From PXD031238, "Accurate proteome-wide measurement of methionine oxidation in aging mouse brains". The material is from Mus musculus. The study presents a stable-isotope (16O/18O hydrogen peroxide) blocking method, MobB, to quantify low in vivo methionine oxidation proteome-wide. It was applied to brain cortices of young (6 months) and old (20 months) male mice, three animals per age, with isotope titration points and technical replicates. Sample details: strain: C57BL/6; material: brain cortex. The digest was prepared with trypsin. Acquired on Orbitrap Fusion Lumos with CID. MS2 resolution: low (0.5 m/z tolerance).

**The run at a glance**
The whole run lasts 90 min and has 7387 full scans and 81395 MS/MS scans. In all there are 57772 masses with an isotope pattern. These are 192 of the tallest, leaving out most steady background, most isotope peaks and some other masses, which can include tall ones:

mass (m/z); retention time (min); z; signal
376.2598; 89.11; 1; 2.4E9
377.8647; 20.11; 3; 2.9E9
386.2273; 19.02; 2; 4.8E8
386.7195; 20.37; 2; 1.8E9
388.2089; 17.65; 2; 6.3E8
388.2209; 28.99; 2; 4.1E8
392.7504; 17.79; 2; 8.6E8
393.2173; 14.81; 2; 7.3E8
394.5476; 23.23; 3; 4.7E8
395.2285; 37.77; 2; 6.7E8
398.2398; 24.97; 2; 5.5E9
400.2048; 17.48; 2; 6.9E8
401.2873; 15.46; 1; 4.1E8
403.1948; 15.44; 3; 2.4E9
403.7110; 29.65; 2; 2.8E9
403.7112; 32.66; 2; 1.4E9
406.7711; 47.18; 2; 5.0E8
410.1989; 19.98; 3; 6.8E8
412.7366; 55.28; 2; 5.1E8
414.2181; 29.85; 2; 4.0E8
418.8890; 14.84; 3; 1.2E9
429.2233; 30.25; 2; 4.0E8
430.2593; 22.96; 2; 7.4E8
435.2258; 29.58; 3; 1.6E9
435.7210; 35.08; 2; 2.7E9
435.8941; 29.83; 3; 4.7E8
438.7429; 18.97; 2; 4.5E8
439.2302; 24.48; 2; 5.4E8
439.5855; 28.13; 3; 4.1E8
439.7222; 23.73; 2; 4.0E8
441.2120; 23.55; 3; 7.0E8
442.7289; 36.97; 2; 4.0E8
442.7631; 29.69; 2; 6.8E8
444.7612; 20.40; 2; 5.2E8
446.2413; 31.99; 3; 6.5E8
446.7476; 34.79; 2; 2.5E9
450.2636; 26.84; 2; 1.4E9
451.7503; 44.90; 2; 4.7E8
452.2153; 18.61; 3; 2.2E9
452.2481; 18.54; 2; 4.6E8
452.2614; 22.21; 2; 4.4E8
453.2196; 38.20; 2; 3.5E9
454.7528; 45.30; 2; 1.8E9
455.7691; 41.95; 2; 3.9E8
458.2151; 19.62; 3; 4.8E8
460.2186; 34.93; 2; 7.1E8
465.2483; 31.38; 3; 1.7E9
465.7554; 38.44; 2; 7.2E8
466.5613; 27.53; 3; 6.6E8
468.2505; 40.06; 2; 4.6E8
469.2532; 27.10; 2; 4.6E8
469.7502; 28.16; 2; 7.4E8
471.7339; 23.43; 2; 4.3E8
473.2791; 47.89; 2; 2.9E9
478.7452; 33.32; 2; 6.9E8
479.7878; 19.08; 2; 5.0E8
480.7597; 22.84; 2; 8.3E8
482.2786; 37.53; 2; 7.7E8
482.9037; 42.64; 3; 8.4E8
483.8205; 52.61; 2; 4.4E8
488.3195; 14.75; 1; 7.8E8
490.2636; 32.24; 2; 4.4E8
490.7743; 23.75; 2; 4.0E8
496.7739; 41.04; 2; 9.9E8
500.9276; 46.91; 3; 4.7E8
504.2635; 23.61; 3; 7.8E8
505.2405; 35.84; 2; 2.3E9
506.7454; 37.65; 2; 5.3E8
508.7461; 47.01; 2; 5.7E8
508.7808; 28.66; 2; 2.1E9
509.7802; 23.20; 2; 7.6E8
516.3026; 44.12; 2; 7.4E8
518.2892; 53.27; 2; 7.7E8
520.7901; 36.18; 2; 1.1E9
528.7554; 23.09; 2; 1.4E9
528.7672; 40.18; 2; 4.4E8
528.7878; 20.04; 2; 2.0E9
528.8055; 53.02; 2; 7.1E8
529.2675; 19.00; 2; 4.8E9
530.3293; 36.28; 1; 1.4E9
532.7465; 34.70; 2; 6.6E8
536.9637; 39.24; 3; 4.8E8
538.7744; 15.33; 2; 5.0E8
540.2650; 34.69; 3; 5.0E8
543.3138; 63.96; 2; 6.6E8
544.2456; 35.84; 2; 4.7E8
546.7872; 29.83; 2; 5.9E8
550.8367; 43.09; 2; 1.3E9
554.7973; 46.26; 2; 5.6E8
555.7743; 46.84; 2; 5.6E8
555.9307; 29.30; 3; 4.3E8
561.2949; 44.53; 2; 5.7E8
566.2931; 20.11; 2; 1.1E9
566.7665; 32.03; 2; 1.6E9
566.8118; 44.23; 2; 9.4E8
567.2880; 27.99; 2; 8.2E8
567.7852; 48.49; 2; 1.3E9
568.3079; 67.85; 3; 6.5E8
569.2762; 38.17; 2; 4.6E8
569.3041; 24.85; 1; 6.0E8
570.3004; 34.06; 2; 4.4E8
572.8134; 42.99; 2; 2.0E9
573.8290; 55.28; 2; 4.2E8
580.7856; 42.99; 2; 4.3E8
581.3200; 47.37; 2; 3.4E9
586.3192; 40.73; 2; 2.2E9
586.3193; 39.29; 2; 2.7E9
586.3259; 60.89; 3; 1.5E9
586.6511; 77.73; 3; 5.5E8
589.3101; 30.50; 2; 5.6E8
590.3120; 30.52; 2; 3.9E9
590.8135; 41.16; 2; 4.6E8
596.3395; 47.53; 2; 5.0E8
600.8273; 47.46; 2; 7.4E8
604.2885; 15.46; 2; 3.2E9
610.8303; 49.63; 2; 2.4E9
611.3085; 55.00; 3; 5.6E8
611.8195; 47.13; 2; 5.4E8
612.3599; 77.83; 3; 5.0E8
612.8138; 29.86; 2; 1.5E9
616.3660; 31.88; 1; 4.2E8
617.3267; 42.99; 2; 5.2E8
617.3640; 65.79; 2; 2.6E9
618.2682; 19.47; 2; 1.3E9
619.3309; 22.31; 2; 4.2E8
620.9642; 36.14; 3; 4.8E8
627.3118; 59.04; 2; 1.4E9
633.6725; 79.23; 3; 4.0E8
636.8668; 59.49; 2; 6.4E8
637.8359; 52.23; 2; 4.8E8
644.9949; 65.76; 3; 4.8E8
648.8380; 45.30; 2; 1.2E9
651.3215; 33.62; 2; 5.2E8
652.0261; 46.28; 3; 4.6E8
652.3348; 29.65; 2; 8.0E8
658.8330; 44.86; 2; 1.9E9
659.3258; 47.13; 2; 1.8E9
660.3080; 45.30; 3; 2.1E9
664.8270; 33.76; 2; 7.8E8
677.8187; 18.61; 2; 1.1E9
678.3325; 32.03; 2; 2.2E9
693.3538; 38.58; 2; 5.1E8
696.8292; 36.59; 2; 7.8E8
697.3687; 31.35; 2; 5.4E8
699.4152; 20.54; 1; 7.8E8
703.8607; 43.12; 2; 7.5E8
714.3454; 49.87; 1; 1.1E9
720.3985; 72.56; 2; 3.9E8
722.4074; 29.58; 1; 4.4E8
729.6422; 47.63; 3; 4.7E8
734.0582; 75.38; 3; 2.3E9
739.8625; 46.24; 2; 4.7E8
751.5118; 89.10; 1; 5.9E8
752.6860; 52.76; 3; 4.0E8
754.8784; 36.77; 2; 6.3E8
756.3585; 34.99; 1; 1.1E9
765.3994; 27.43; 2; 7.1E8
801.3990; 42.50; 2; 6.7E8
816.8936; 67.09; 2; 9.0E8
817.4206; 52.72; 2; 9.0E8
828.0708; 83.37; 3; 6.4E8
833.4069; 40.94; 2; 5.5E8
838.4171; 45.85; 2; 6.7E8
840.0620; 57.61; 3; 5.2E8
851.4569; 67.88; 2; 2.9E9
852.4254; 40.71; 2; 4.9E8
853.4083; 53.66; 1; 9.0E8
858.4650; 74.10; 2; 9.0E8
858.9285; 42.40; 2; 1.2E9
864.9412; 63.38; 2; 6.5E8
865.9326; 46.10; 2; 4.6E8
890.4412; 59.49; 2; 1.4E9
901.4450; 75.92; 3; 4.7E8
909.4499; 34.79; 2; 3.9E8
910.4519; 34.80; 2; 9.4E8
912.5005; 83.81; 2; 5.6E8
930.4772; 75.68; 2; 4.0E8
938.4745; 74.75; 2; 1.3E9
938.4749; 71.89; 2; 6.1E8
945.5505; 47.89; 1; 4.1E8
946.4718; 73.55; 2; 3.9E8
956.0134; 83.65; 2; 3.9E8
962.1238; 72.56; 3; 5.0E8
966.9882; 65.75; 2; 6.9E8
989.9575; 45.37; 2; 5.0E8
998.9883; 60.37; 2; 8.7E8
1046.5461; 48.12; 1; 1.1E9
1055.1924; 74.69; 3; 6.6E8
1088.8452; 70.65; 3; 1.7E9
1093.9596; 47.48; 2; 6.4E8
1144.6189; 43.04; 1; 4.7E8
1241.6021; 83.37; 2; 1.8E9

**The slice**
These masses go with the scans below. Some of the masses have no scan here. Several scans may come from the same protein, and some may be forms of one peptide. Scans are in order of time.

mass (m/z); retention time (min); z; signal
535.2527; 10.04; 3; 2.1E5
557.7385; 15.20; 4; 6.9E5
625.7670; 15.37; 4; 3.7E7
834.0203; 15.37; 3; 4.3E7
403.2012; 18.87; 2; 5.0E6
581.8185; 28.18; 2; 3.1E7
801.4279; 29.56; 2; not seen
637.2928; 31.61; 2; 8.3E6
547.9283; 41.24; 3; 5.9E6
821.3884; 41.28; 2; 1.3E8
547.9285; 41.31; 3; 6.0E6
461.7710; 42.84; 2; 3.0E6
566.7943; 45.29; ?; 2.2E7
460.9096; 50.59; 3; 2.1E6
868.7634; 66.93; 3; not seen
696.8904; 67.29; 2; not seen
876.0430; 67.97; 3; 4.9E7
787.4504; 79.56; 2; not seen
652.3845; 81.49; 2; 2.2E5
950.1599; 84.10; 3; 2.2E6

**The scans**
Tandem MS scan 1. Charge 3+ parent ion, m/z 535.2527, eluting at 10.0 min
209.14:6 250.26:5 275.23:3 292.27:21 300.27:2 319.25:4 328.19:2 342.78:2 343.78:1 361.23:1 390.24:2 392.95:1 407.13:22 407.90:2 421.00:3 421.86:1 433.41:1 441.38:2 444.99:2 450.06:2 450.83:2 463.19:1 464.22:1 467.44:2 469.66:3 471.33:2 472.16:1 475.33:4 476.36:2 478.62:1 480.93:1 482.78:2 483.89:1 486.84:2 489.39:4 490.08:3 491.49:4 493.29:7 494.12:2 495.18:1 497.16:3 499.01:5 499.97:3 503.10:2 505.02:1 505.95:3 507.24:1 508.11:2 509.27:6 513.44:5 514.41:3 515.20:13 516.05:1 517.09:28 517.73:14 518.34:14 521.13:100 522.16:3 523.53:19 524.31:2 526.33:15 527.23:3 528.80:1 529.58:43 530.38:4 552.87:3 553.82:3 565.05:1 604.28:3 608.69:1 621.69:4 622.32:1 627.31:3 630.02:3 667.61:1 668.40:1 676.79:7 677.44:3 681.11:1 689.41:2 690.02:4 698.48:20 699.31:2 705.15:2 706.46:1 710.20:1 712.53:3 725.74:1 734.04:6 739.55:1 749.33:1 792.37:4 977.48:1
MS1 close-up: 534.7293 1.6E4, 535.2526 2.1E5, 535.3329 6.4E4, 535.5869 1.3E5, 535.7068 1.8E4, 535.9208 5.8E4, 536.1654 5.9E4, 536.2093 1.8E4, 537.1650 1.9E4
Assignment: HAHSGHGQSTQ(deam)RGSR
Assignment confidence: low
Other candidates: HAHSGHGQSTQR(cit)GSR (low)
Too few site-determining ions to place the modification firmly.
Labelled peaks (best match): y3 at 319.25 | y4 at 475.33 | y5 at 604.28 | y7 at 792.37 | y9(2+) at 489.39 | y12(2+) at 630.02 | y13(2+) at 698.48 | y14(2+) at 734.04 | b2 at 209.14 | b6 at 627.31 | b7(2+) at 342.78 | b8(2+) at 407.13 | precursor-H2O(3+) at 529.58

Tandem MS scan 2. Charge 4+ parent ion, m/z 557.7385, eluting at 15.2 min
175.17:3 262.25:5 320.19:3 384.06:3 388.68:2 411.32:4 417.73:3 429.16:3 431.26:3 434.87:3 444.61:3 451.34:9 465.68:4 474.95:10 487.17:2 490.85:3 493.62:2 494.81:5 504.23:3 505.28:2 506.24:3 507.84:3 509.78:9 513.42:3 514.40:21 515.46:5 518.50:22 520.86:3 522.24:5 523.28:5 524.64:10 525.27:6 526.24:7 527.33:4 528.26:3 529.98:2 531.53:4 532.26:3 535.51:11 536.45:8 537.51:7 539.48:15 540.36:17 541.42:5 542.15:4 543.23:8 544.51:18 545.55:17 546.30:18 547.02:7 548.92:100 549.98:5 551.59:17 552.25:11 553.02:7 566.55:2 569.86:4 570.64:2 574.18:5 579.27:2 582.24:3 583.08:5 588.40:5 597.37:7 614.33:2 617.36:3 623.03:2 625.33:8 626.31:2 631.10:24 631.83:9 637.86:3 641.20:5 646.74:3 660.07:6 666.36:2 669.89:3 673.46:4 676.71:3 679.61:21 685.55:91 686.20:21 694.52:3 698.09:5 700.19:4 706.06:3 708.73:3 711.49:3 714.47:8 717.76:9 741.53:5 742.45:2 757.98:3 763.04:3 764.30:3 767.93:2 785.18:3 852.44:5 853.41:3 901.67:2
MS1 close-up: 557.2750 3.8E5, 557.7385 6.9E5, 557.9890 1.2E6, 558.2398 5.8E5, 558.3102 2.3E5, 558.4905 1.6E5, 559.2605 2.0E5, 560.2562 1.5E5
Assignment: SSYGQHSSGSSQSSGYGQHGSR
Assignment confidence: very high
Other candidates: none in contention
Labelled peaks: y9(2+) at 474.95 | y10(2+) at 518.50 | y19(3+) at 631.10 | y21(3+) at 714.47 | y20(3+) or b21(3+) at 685.55

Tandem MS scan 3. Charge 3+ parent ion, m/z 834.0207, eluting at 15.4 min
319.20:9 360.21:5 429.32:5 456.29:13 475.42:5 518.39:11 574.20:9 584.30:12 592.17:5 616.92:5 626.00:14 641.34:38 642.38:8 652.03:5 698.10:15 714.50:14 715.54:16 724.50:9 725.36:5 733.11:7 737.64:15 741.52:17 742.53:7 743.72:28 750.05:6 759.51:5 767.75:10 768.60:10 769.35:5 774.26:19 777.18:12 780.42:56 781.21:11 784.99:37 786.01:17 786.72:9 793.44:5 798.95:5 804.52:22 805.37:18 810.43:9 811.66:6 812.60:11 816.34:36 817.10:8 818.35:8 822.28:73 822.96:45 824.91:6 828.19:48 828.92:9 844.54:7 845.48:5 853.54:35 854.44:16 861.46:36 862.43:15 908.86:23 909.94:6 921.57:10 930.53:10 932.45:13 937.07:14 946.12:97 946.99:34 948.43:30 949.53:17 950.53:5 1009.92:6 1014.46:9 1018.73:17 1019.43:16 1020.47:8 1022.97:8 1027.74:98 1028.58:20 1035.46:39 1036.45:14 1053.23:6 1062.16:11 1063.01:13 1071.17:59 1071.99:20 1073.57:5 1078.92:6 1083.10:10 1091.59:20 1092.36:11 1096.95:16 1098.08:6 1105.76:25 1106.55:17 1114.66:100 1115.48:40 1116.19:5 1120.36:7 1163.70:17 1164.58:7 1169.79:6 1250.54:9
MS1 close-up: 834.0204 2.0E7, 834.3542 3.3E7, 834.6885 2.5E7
Assignment: SGQSSYGQHSSGSSQSSGYGQHGSR
Assignment confidence: very high
Other candidates: none in contention
Labelled peaks: y3 at 319.20 | y4 at 456.29 | y5 at 584.30 | y6 at 641.34 | y7 at 804.52 | y8 at 861.46 | y9 at 948.43 | y10 at 1035.46 | y10(2+) at 518.39 | y14(2+) at 698.10 | y15(2+) at 741.52 | y16(2+) at 784.99 | y17(2+) at 853.54 | y19(2+) at 946.12 | y20(2+) at 1027.74 | y21(2+) at 1071.17 | y22(2+) at 1114.66 | b4 at 360.21 | b9 at 932.45 | b10 at 1019.43 | b21(2+) at 1022.97 | b22(2+) at 1091.59 | b6-H2O at 592.17 | b15-H2O(2+) at 724.50 | b19-H2O(2+) at 921.57 | y12(2+) or b13(2+) at 626.00 | b19(2+) or y9-H2O at 930.53 | y12 or b13 at 1250.54 | precursor-H2O(3+) at 828.19 | y6+i at 642.38 | y8+i at 862.43 | y9+i at 949.53 | b10+i at 1020.47 | y10+i at 1036.45

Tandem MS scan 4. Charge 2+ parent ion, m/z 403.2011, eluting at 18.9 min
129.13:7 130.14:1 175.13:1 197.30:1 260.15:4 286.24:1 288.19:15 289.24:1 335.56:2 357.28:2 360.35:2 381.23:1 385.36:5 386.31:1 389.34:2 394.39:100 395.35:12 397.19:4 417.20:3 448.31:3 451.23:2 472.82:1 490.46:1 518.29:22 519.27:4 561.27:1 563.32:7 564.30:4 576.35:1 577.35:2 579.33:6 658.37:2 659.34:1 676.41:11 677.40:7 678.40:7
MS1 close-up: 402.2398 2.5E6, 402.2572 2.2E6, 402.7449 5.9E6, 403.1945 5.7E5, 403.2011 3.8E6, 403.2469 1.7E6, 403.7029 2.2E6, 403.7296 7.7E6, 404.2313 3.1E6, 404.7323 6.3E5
Assignment: ETADELK
Assignment confidence: low
Other candidates: EASELEK (very low)
Different peptides fit this precursor.
Labelled peaks (best match): y2 at 260.15 | y5(2+) at 288.19 | y6 at 676.41 | b4 at 417.20 | y1-H2O at 129.13 | a5 at 518.29 | precursor-H2O(2+) at 394.39

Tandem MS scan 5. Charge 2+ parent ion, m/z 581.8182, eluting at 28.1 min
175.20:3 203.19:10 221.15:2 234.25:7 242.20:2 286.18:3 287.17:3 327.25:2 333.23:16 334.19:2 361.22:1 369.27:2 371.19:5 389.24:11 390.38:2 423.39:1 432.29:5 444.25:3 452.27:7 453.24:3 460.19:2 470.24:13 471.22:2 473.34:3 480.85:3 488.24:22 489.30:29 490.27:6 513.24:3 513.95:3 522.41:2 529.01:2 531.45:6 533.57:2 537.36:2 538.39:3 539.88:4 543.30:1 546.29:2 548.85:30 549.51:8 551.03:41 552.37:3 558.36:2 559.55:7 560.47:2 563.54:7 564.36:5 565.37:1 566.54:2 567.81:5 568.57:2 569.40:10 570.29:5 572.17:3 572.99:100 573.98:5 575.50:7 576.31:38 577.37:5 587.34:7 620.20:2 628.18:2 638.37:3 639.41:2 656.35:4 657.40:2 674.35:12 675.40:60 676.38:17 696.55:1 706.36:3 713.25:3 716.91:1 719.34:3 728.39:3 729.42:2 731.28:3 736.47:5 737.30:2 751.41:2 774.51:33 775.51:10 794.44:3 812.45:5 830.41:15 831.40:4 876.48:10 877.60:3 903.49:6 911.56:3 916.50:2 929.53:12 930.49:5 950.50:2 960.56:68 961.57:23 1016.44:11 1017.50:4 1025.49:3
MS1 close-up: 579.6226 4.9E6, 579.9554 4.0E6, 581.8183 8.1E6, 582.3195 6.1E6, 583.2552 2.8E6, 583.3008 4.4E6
Assignment: TTGEVVSGVVSK
Assignment confidence: very high
Other candidates: none in contention
Labelled peaks: y2 at 234.25 | y3 at 333.23 | y4 at 432.29 | y5 at 489.30 | y6 at 576.31 | y7 at 675.40 | y8 at 774.51 | y9 at 903.49 | y9(2+) at 452.27 | y10 at 960.56 | b2 at 203.19 | b4 at 389.24 | b5 at 488.24 | b6 at 587.34 | b7 at 674.35 | b8 at 731.28 | b9 at 830.41 | b10 at 929.53 | b11 at 1016.44 | y6-H2O at 558.36 | b4-H2O at 371.19 | b5-H2O at 470.24 | b6-H2O at 569.40 | b7-H2O at 656.35 | b9-H2O at 812.45 | b10-H2O at 911.56 | a2 at 175.20 | precursor-H2O(2+) at 572.99 | b4+i at 390.38 | b5-H2O+i at 471.22 | y5+i at 490.27 | y6+i at 577.37 | y7+i at 676.38 | y8+i at 775.51 | b9+i at 831.40 | b10+i at 930.49 | y10+i at 961.57 | b11+i at 1017.50

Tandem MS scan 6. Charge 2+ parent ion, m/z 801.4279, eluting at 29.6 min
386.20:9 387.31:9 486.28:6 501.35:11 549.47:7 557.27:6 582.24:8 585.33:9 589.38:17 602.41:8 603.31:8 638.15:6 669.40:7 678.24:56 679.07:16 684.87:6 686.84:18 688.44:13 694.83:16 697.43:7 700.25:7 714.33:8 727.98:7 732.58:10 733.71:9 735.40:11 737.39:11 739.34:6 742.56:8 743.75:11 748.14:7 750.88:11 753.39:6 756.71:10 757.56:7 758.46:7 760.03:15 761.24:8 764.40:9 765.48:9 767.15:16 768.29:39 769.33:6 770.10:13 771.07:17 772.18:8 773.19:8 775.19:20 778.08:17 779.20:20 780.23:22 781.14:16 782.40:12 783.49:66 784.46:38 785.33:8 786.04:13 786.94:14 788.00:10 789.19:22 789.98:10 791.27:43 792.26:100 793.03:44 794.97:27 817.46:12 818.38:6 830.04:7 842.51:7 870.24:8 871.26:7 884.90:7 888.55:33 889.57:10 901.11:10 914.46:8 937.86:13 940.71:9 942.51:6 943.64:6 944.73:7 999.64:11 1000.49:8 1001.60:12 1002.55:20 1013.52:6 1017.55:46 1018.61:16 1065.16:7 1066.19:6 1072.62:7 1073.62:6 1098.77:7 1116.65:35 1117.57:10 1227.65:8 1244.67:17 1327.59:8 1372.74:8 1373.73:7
Assignment: TQQQVEAEVSNIKK
Assignment confidence: very high
Other candidates: none in contention
Labelled peaks: y5 at 589.38 | y6 at 688.44 | y7 at 817.46 | y8 at 888.55 | y9 at 1017.55 | y10 at 1116.65 | y11 at 1244.67 | y12 at 1372.74 | y12(2+) at 686.84 | y13(2+) at 750.88 | b4 at 486.28 | b5 at 585.33 | b6 at 714.33 | b8 at 914.46 | b9 at 1013.52 | b12 at 1327.59 | y10-H2O at 1098.77 | y11-NH3 at 1227.65 | b6-NH3 at 697.43 | a5 at 557.27 | a10 at 1072.62 | precursor-H2O(2+) at 792.26 | y7+i at 818.38 | y8+i at 889.57 | y9+i at 1018.61 | y10+i at 1117.57 | y12+i at 1373.73

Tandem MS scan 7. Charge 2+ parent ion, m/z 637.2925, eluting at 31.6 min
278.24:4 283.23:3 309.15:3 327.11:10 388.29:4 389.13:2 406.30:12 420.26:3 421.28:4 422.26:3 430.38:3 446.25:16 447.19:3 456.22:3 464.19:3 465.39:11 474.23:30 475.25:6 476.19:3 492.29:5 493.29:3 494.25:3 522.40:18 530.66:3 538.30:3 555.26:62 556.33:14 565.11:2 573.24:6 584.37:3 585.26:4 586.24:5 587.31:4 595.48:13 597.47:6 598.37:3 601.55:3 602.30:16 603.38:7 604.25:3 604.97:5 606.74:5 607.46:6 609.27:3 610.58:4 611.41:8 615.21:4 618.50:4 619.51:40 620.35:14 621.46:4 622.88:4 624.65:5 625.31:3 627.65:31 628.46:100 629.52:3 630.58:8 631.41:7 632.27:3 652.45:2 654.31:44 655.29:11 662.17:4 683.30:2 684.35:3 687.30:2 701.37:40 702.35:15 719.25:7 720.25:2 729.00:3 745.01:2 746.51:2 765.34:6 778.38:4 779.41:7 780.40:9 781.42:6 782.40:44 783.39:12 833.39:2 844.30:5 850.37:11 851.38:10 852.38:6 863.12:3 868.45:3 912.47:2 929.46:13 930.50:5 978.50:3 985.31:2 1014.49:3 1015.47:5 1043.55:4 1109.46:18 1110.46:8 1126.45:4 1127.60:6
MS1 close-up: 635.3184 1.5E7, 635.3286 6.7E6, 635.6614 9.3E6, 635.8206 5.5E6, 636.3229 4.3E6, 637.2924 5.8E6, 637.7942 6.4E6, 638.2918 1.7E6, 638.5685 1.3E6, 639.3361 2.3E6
Assignment: ETNFQVM(ox)QMK picked at isotope +2
Assignment confidence: low
Other candidates: ETNFQVMQM(ox)K picked at isotope +2 (low)
Too few site-determining ions to place the modification firmly.
Labelled peaks (best match): y2 at 278.24 | y3 at 406.30 | y5 at 652.45 | y6 at 780.40 | b4 at 492.29 | b6 at 719.25 | y3-H2O at 388.29 | b3-H2O at 327.11 | b4-H2O at 474.23 | b5-H2O at 602.30 | b6-H2O at 701.37 | precursor-H2O(2+) at 627.65 | b6+i at 720.25

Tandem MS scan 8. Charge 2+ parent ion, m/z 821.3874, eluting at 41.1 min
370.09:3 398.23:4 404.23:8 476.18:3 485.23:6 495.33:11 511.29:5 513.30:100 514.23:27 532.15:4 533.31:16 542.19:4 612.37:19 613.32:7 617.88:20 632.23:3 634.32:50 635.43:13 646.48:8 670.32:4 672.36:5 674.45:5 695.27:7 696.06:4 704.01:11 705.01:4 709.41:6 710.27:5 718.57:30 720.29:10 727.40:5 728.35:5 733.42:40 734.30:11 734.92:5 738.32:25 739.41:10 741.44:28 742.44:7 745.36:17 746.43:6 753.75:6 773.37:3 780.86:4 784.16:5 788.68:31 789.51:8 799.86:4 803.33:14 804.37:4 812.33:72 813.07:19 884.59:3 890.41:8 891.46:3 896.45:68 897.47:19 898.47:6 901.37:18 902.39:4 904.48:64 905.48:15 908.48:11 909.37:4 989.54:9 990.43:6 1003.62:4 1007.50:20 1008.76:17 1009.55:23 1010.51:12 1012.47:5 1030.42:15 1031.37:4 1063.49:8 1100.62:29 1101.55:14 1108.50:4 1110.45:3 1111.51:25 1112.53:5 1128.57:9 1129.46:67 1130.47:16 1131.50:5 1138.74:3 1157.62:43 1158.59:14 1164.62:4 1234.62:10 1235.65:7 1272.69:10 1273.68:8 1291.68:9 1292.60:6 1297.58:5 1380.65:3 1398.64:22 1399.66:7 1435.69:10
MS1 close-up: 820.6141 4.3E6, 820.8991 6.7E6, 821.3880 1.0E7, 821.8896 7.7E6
Assignment: YADGPQLYVTEQTR picked at isotope +1
Assignment confidence: high
Other candidates: none in contention
Labelled peaks: y3 at 404.23 | y4 at 533.31 | y5 at 634.32 | y6 at 733.42 | y7 at 896.45 | y8 at 1009.55 | y10 at 1234.62 | y10(2+) at 617.88 | y11 at 1291.68 | y11(2+) at 646.48 | y12(2+) at 704.01 | b6 at 632.23 | b7 at 745.36 | b8 at 908.48 | b9 at 1007.50 | b10 at 1108.50 | b7-H2O at 727.40 | b8-H2O at 890.41 | b9-H2O at 989.54 | a5 at 476.18 | precursor-H2O(2+) at 812.33 | y5+i at 635.43 | y6+i at 734.30 | b7+i at 746.43 | y7+i at 897.47 | b8+i at 909.37 | y8+i at 1010.51 | y10+i at 1235.65 | y11+i at 1292.60

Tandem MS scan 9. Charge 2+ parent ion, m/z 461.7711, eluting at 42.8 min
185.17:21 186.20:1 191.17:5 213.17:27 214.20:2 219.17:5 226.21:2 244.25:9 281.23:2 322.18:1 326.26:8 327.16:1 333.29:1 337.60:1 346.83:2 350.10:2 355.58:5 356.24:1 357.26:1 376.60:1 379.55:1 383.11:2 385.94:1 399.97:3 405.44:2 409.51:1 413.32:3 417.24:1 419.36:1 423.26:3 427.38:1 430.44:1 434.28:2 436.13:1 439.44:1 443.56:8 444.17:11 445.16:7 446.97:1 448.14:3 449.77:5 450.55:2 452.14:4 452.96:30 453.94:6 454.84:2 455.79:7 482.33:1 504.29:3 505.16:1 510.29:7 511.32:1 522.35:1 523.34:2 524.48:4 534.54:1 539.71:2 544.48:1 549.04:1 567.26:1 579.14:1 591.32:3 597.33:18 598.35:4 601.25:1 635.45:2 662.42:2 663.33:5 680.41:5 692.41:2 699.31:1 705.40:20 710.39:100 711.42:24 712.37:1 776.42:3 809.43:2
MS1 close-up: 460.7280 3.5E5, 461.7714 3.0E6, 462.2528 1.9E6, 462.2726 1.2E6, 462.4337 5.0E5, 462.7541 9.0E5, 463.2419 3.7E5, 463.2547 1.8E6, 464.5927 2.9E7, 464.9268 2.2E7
Assignment: LVLSSTFR
Assignment confidence: very high
Other candidates: none in contention
Labelled peaks: y3 at 423.26 | y4 at 510.29 | y5 at 597.33 | y6 at 710.39 | b2 at 213.17 | b3 at 326.26 | b4 at 413.32 | a2 at 185.17 | precursor-H2O(2+) at 452.96 | y4+i at 511.32 | y5+i at 598.35 | y6+i at 711.42

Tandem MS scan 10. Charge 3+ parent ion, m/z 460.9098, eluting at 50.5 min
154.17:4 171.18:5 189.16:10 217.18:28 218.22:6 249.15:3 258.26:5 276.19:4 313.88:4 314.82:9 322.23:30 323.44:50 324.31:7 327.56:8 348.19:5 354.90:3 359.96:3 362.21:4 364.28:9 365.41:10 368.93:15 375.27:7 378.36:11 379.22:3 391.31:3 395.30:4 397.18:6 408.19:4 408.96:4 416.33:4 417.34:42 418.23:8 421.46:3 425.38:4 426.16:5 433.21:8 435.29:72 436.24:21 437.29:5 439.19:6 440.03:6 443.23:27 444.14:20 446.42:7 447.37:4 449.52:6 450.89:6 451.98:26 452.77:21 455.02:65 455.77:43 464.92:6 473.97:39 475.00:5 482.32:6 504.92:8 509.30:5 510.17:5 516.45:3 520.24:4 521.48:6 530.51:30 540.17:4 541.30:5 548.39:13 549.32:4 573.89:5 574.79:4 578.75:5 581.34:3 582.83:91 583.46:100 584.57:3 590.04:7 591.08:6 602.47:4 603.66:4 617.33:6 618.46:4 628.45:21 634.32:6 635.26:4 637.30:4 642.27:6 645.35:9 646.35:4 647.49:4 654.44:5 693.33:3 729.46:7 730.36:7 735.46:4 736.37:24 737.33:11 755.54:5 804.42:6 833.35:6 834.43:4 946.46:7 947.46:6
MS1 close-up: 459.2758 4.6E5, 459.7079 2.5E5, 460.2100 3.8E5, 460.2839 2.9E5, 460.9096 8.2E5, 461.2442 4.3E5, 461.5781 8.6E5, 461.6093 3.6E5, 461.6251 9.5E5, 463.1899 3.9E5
Assignment: SEFKDEPLLFR
Assignment confidence: very high
Other candidates: none in contention
Labelled peaks: y2 at 322.23 | y3 at 435.29 | y4 at 548.39 | y5 at 645.35 | y5(2+) at 323.44 | y8(2+) at 509.30 | y9(2+) at 582.83 | b2 at 217.18 | b3 at 364.28 | b6 at 736.37 | b6(2+) at 368.93 | b7 at 833.35 | b8 at 946.46 | b8(2+) at 473.97 | b9(2+) at 530.51 | y5-NH3 at 628.45 | a2 at 189.16 | b7(2+) or y3-H2O at 417.34 | precursor-H2O(3+) at 455.02 | y3+i at 436.24 | y4+i at 549.32 | y5+i at 646.35 | b6+i at 737.33

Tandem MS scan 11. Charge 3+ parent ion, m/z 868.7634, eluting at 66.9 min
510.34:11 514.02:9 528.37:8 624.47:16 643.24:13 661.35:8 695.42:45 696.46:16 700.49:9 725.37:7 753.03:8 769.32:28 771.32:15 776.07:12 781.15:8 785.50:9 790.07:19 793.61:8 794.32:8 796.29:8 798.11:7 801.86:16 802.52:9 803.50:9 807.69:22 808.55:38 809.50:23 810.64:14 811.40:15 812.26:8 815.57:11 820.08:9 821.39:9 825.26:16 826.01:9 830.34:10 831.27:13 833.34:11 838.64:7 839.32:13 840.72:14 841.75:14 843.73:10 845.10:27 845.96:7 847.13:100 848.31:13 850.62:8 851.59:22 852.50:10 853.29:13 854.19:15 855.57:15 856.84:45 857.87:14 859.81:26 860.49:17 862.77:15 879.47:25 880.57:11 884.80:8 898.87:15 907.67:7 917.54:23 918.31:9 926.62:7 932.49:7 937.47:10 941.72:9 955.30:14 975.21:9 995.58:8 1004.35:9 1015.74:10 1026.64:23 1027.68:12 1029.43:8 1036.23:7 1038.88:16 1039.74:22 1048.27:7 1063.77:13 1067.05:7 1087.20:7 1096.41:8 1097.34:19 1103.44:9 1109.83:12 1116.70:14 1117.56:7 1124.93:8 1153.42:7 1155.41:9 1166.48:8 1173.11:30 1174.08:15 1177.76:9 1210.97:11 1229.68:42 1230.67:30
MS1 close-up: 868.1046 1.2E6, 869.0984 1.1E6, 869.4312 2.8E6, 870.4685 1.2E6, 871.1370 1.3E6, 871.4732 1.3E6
Assignment: LADIDKDGM(ox)LDDEEFALANHLIK picked at isotope +2
Assignment confidence: very high
Other candidates: none in contention
Labelled peaks: y4 at 510.34 | y5 at 624.47 | y6 at 695.42 | y7 at 808.55 | y8 at 879.47 | y9 at 1026.64 | y12(2+) at 700.49 | b5 at 528.37 | b7 at 771.32 | b8-NH3 at 811.40 | y6+i at 696.46 | y7+i at 809.50 | b8-NH3+i at 812.26 | y8+i at 880.57 | y9+i at 1027.68

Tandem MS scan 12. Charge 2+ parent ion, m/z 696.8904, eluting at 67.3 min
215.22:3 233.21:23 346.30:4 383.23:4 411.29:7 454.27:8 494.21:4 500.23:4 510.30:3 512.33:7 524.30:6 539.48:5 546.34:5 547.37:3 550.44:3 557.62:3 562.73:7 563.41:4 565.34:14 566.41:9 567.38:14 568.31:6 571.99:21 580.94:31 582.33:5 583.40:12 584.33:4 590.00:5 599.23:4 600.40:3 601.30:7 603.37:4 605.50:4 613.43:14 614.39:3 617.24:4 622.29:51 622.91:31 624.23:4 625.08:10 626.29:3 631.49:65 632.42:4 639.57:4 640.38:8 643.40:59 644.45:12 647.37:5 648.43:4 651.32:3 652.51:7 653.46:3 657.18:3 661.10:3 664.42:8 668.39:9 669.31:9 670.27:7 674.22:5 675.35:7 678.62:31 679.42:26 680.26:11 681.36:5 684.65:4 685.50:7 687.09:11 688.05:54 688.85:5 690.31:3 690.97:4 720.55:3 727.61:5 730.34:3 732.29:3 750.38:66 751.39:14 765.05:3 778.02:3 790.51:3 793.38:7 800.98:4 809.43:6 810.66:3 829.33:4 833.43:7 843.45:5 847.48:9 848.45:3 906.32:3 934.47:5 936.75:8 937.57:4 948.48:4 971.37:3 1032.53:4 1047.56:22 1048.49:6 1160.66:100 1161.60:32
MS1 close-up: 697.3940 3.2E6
Assignment: KSQTTGFPSLITI
Assignment confidence: very high
Other candidates: none in contention
Labelled peaks: y2 at 233.21 | y3 at 346.30 | y6 at 643.40 | y7 at 790.51 | y9 at 948.48 | b6 at 603.37 | b7 at 750.38 | b9 at 934.47 | b10 at 1047.56 | b11 at 1160.66 | b11(2+) at 580.94 | b12(2+) at 631.49 | b7-H2O at 732.29 | b11-H2O(2+) at 571.99 | y8 or b8 at 847.48 | precursor-H2O(2+) at 688.05 | y6+i at 644.45 | b7+i at 751.39 | b10+i at 1048.49 | b11+i at 1161.60

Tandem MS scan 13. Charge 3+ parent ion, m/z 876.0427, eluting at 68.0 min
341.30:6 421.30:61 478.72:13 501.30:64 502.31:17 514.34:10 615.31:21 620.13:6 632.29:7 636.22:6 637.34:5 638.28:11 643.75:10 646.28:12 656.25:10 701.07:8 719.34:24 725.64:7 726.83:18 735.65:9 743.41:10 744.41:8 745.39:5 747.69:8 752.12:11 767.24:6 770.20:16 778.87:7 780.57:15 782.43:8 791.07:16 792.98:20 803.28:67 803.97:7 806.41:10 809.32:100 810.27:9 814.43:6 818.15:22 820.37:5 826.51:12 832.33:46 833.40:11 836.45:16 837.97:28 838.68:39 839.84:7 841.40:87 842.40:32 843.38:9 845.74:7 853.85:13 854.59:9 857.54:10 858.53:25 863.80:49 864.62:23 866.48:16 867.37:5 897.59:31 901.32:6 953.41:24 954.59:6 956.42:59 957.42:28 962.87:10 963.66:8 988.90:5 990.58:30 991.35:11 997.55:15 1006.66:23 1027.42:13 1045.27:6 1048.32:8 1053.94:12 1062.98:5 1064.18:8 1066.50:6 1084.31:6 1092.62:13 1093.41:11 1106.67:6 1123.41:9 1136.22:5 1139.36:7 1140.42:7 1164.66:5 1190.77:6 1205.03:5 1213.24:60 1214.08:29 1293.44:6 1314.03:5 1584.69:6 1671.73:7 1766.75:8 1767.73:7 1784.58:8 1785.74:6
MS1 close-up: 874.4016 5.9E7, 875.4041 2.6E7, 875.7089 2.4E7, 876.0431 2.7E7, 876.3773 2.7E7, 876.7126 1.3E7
Assignment: GTGGSNYGGDSSGRSGGSSSSSSRGSSSR picked at isotope +1
Assignment confidence: moderate
Other candidates: none in contention
Labelled peaks: y10 at 997.55 | y11 at 1084.31 | y14(2+) at 643.75 | b10 at 866.48 | b11 at 953.41 | b20(2+) at 858.53 | b23(2+) at 988.90 | y6-NH3 at 632.29 | y11-H2O at 1066.50 | b10+i at 867.37 | b11+i at 954.59

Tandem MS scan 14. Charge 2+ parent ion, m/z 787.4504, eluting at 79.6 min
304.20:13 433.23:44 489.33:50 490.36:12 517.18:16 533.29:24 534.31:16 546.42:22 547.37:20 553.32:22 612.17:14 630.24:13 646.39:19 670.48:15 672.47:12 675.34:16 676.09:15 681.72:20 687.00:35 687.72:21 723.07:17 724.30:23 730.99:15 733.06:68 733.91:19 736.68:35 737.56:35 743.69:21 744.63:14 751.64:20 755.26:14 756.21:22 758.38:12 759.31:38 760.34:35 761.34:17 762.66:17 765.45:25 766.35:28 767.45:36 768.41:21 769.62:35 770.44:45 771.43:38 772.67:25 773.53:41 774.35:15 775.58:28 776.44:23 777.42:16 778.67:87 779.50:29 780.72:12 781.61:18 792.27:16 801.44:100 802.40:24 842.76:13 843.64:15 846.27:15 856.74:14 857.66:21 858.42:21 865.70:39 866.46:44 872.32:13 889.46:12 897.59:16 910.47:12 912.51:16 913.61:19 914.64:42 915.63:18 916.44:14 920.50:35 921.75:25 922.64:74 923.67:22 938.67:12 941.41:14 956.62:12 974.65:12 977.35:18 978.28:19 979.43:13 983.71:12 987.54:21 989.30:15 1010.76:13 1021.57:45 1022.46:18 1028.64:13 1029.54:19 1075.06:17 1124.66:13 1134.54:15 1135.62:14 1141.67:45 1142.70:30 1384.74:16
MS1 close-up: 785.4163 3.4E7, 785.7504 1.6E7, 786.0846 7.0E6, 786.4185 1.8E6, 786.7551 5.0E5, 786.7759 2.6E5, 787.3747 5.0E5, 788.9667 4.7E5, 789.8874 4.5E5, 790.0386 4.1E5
Assignment: VLQVLTFNLLEER
Assignment confidence: very high
Other candidates: none in contention
Labelled peaks: y2 at 304.20 | y3 at 433.23 | y4 at 546.42 | y6 at 773.53 | y7 at 920.50 | y8 at 1021.57 | y9 at 1134.54 | b5 at 553.32 | b7 at 801.44 | b9 at 1028.64 | b10 at 1141.67 | b8-H2O at 897.59 | b10-NH3 at 1124.66 | precursor-H2O(2+) at 778.67 | y6+i at 774.35 | b7+i at 802.40 | y8+i at 1022.46 | b10+i at 1142.70

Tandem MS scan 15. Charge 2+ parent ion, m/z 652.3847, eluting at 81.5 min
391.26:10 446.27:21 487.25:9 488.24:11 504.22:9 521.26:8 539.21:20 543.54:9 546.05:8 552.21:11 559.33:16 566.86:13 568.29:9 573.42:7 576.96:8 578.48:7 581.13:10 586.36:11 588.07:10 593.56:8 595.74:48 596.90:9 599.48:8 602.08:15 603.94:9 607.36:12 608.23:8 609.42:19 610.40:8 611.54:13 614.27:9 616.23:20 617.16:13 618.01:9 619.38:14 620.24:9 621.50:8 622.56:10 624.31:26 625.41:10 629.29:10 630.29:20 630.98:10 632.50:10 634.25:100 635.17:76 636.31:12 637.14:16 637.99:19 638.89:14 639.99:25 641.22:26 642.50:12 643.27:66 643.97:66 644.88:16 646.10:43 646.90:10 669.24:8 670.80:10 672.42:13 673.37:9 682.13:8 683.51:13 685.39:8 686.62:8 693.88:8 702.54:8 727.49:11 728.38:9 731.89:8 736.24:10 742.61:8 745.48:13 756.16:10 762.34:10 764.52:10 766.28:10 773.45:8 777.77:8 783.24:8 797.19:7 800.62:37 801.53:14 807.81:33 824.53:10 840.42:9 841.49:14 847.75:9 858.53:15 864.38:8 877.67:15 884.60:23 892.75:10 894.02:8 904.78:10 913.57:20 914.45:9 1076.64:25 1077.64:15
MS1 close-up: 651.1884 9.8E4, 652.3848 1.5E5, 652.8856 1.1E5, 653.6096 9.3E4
Assignment: LNYLQILGELK
Assignment confidence: very high
Other candidates: none in contention
Labelled peaks: y4 at 446.27 | y5 at 559.33 | y6 at 672.42 | y7 at 800.62 | y8 at 913.57 | y9 at 1076.64 | y10(2+) at 595.74 | b3 at 391.26 | b4 at 504.22 | b6 at 745.48 | b7 at 858.53 | b4-NH3 at 487.25 | b7-NH3 at 841.49 | precursor-H2O(2+) at 643.27 | y7+i at 801.53 | y8+i at 914.45 | y9+i at 1077.64

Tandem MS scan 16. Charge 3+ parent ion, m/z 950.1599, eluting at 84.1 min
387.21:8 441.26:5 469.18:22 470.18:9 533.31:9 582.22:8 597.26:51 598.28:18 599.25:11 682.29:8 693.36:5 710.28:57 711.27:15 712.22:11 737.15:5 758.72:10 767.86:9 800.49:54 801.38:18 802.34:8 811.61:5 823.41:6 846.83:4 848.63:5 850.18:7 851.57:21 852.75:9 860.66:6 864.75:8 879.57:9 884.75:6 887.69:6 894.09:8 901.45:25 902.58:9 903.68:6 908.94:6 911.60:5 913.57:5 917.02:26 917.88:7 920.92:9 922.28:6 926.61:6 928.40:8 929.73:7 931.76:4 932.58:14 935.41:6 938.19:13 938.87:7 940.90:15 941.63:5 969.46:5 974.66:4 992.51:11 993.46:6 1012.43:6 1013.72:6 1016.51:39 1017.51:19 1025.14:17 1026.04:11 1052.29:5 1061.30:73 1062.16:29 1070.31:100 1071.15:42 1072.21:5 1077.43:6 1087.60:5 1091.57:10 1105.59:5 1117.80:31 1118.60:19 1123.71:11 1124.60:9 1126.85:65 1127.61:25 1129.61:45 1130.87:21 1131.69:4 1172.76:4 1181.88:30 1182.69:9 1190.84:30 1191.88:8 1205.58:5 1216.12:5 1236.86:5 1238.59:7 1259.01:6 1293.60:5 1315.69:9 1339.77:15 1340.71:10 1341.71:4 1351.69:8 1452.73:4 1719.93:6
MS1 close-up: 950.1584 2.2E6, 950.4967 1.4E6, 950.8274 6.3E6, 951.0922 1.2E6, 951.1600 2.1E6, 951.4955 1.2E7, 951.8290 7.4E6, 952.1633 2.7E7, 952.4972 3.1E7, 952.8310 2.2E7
Assignment: FVC(triox)AQLPNAVLESISVIDTPGILSGEK
Assignment confidence: moderate
Other candidates: none in contention
Labelled peaks: y5 at 533.31 | y8 at 800.49 | y9 at 901.45 | y10 at 1016.51 | y11 at 1129.61 | y13 at 1315.69 | y17(2+) at 879.57 | y21(2+) at 1070.31 | y22(2+) at 1126.85 | y23(2+) at 1190.84 | b4 at 469.18 | b5 at 597.26 | b6 at 710.28 | b9 at 992.51 | b10 at 1091.57 | b14(2+) at 767.86 | b16 at 1719.93 | b16(2+) at 860.66 | b17(2+) at 917.02 | b18(2+) at 974.66 | b19(2+) at 1025.14 | y21-H2O(2+) at 1061.30 | y22-H2O(2+) at 1117.80 | y23-H2O(2+) at 1181.88 | b6-NH3 at 693.36 | b16-H2O(2+) at 851.57 | a6 at 682.29 | y15(2+) or b14-H2O(2+) at 758.72 | b26(2+) or y26(2+) at 1351.69 | b4+i at 470.18 | b5+i at 598.28 | b6+i at 711.27 | y8+i at 801.38 | y9+i at 902.58 | b9+i at 993.46 | y10+i at 1017.51

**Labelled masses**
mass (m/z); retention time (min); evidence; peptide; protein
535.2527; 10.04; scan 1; HAHSGHGQSTQ(deam)RGSR (site uncertain); FLG2 of Homo sapiens, a contaminant
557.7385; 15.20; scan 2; SSYGQHSSGSSQSSGYGQHGSR; FLG2 of Homo sapiens, a contaminant
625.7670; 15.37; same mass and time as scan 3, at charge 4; SGQSSYGQHSSGSSQSSGYGQHGSR; FLG2 of Homo sapiens, a contaminant
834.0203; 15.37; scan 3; SGQSSYGQHSSGSSQSSGYGQHGSR; FLG2 of Homo sapiens, a contaminant
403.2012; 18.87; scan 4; ETADELK (uncertain); -
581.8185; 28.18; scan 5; TTGEVVSGVVSK; Ckap5
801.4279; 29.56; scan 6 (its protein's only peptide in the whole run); TQQQVEAEVSNIKK; Cops7b (rests on one peptide)
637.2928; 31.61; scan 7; ETNFQVM(ox)QMK picked at isotope +2 (site uncertain); Ckap5
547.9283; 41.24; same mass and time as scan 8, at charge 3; YADGPQLYVTEQTR picked at isotope +1; Elmo2
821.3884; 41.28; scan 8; YADGPQLYVTEQTR picked at isotope +1; Elmo2
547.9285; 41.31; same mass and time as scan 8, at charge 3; YADGPQLYVTEQTR picked at isotope +1; Elmo2
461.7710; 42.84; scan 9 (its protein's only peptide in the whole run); LVLSSTFR; Abcc8 (rests on one peptide)
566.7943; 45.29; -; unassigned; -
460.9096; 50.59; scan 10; SEFKDEPLLFR; Prex2
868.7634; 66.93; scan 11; LADIDKDGM(ox)LDDEEFALANHLIK picked at isotope +2; Ehd3
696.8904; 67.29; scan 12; KSQTTGFPSLITI; Ppp3ca (or a close relative)
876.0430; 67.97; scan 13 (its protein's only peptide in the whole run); GTGGSNYGGDSSGRSGGSSSSSSRGSSSR picked at isotope +1 (uncertain); Krt76 (or a close relative), a contaminant, if the peptide is right (rests on one peptide)
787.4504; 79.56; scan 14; VLQVLTFNLLEER; Elmo2
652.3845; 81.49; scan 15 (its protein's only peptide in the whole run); LNYLQILGELK; Frmpd1 (rests on one peptide)
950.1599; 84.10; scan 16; FVC(triox)AQLPNAVLESISVIDTPGILSGEK (uncertain); Ehd3, if the peptide is right

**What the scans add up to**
- Scans 1, 2 and 3: 3 peptides of Filaggrin-2 (FLG2, Q5D862, Homo sapiens), a common contaminant. These scans cover residues 613-637 and 2082-2096 of its 2391 residues.
- Scans 5 and 7: 2 peptides of Cytoskeleton-associated protein 5 (Ckap5, A2AGT5). These scans cover residues 85-96 and 652-661 of its 2032 residues.
- Scans 8 and 14: 2 peptides of Engulfment and cell motility protein 2 (Elmo2, Q8BHL5). These scans cover residues 53-66 and 300-312 of its 732 residues.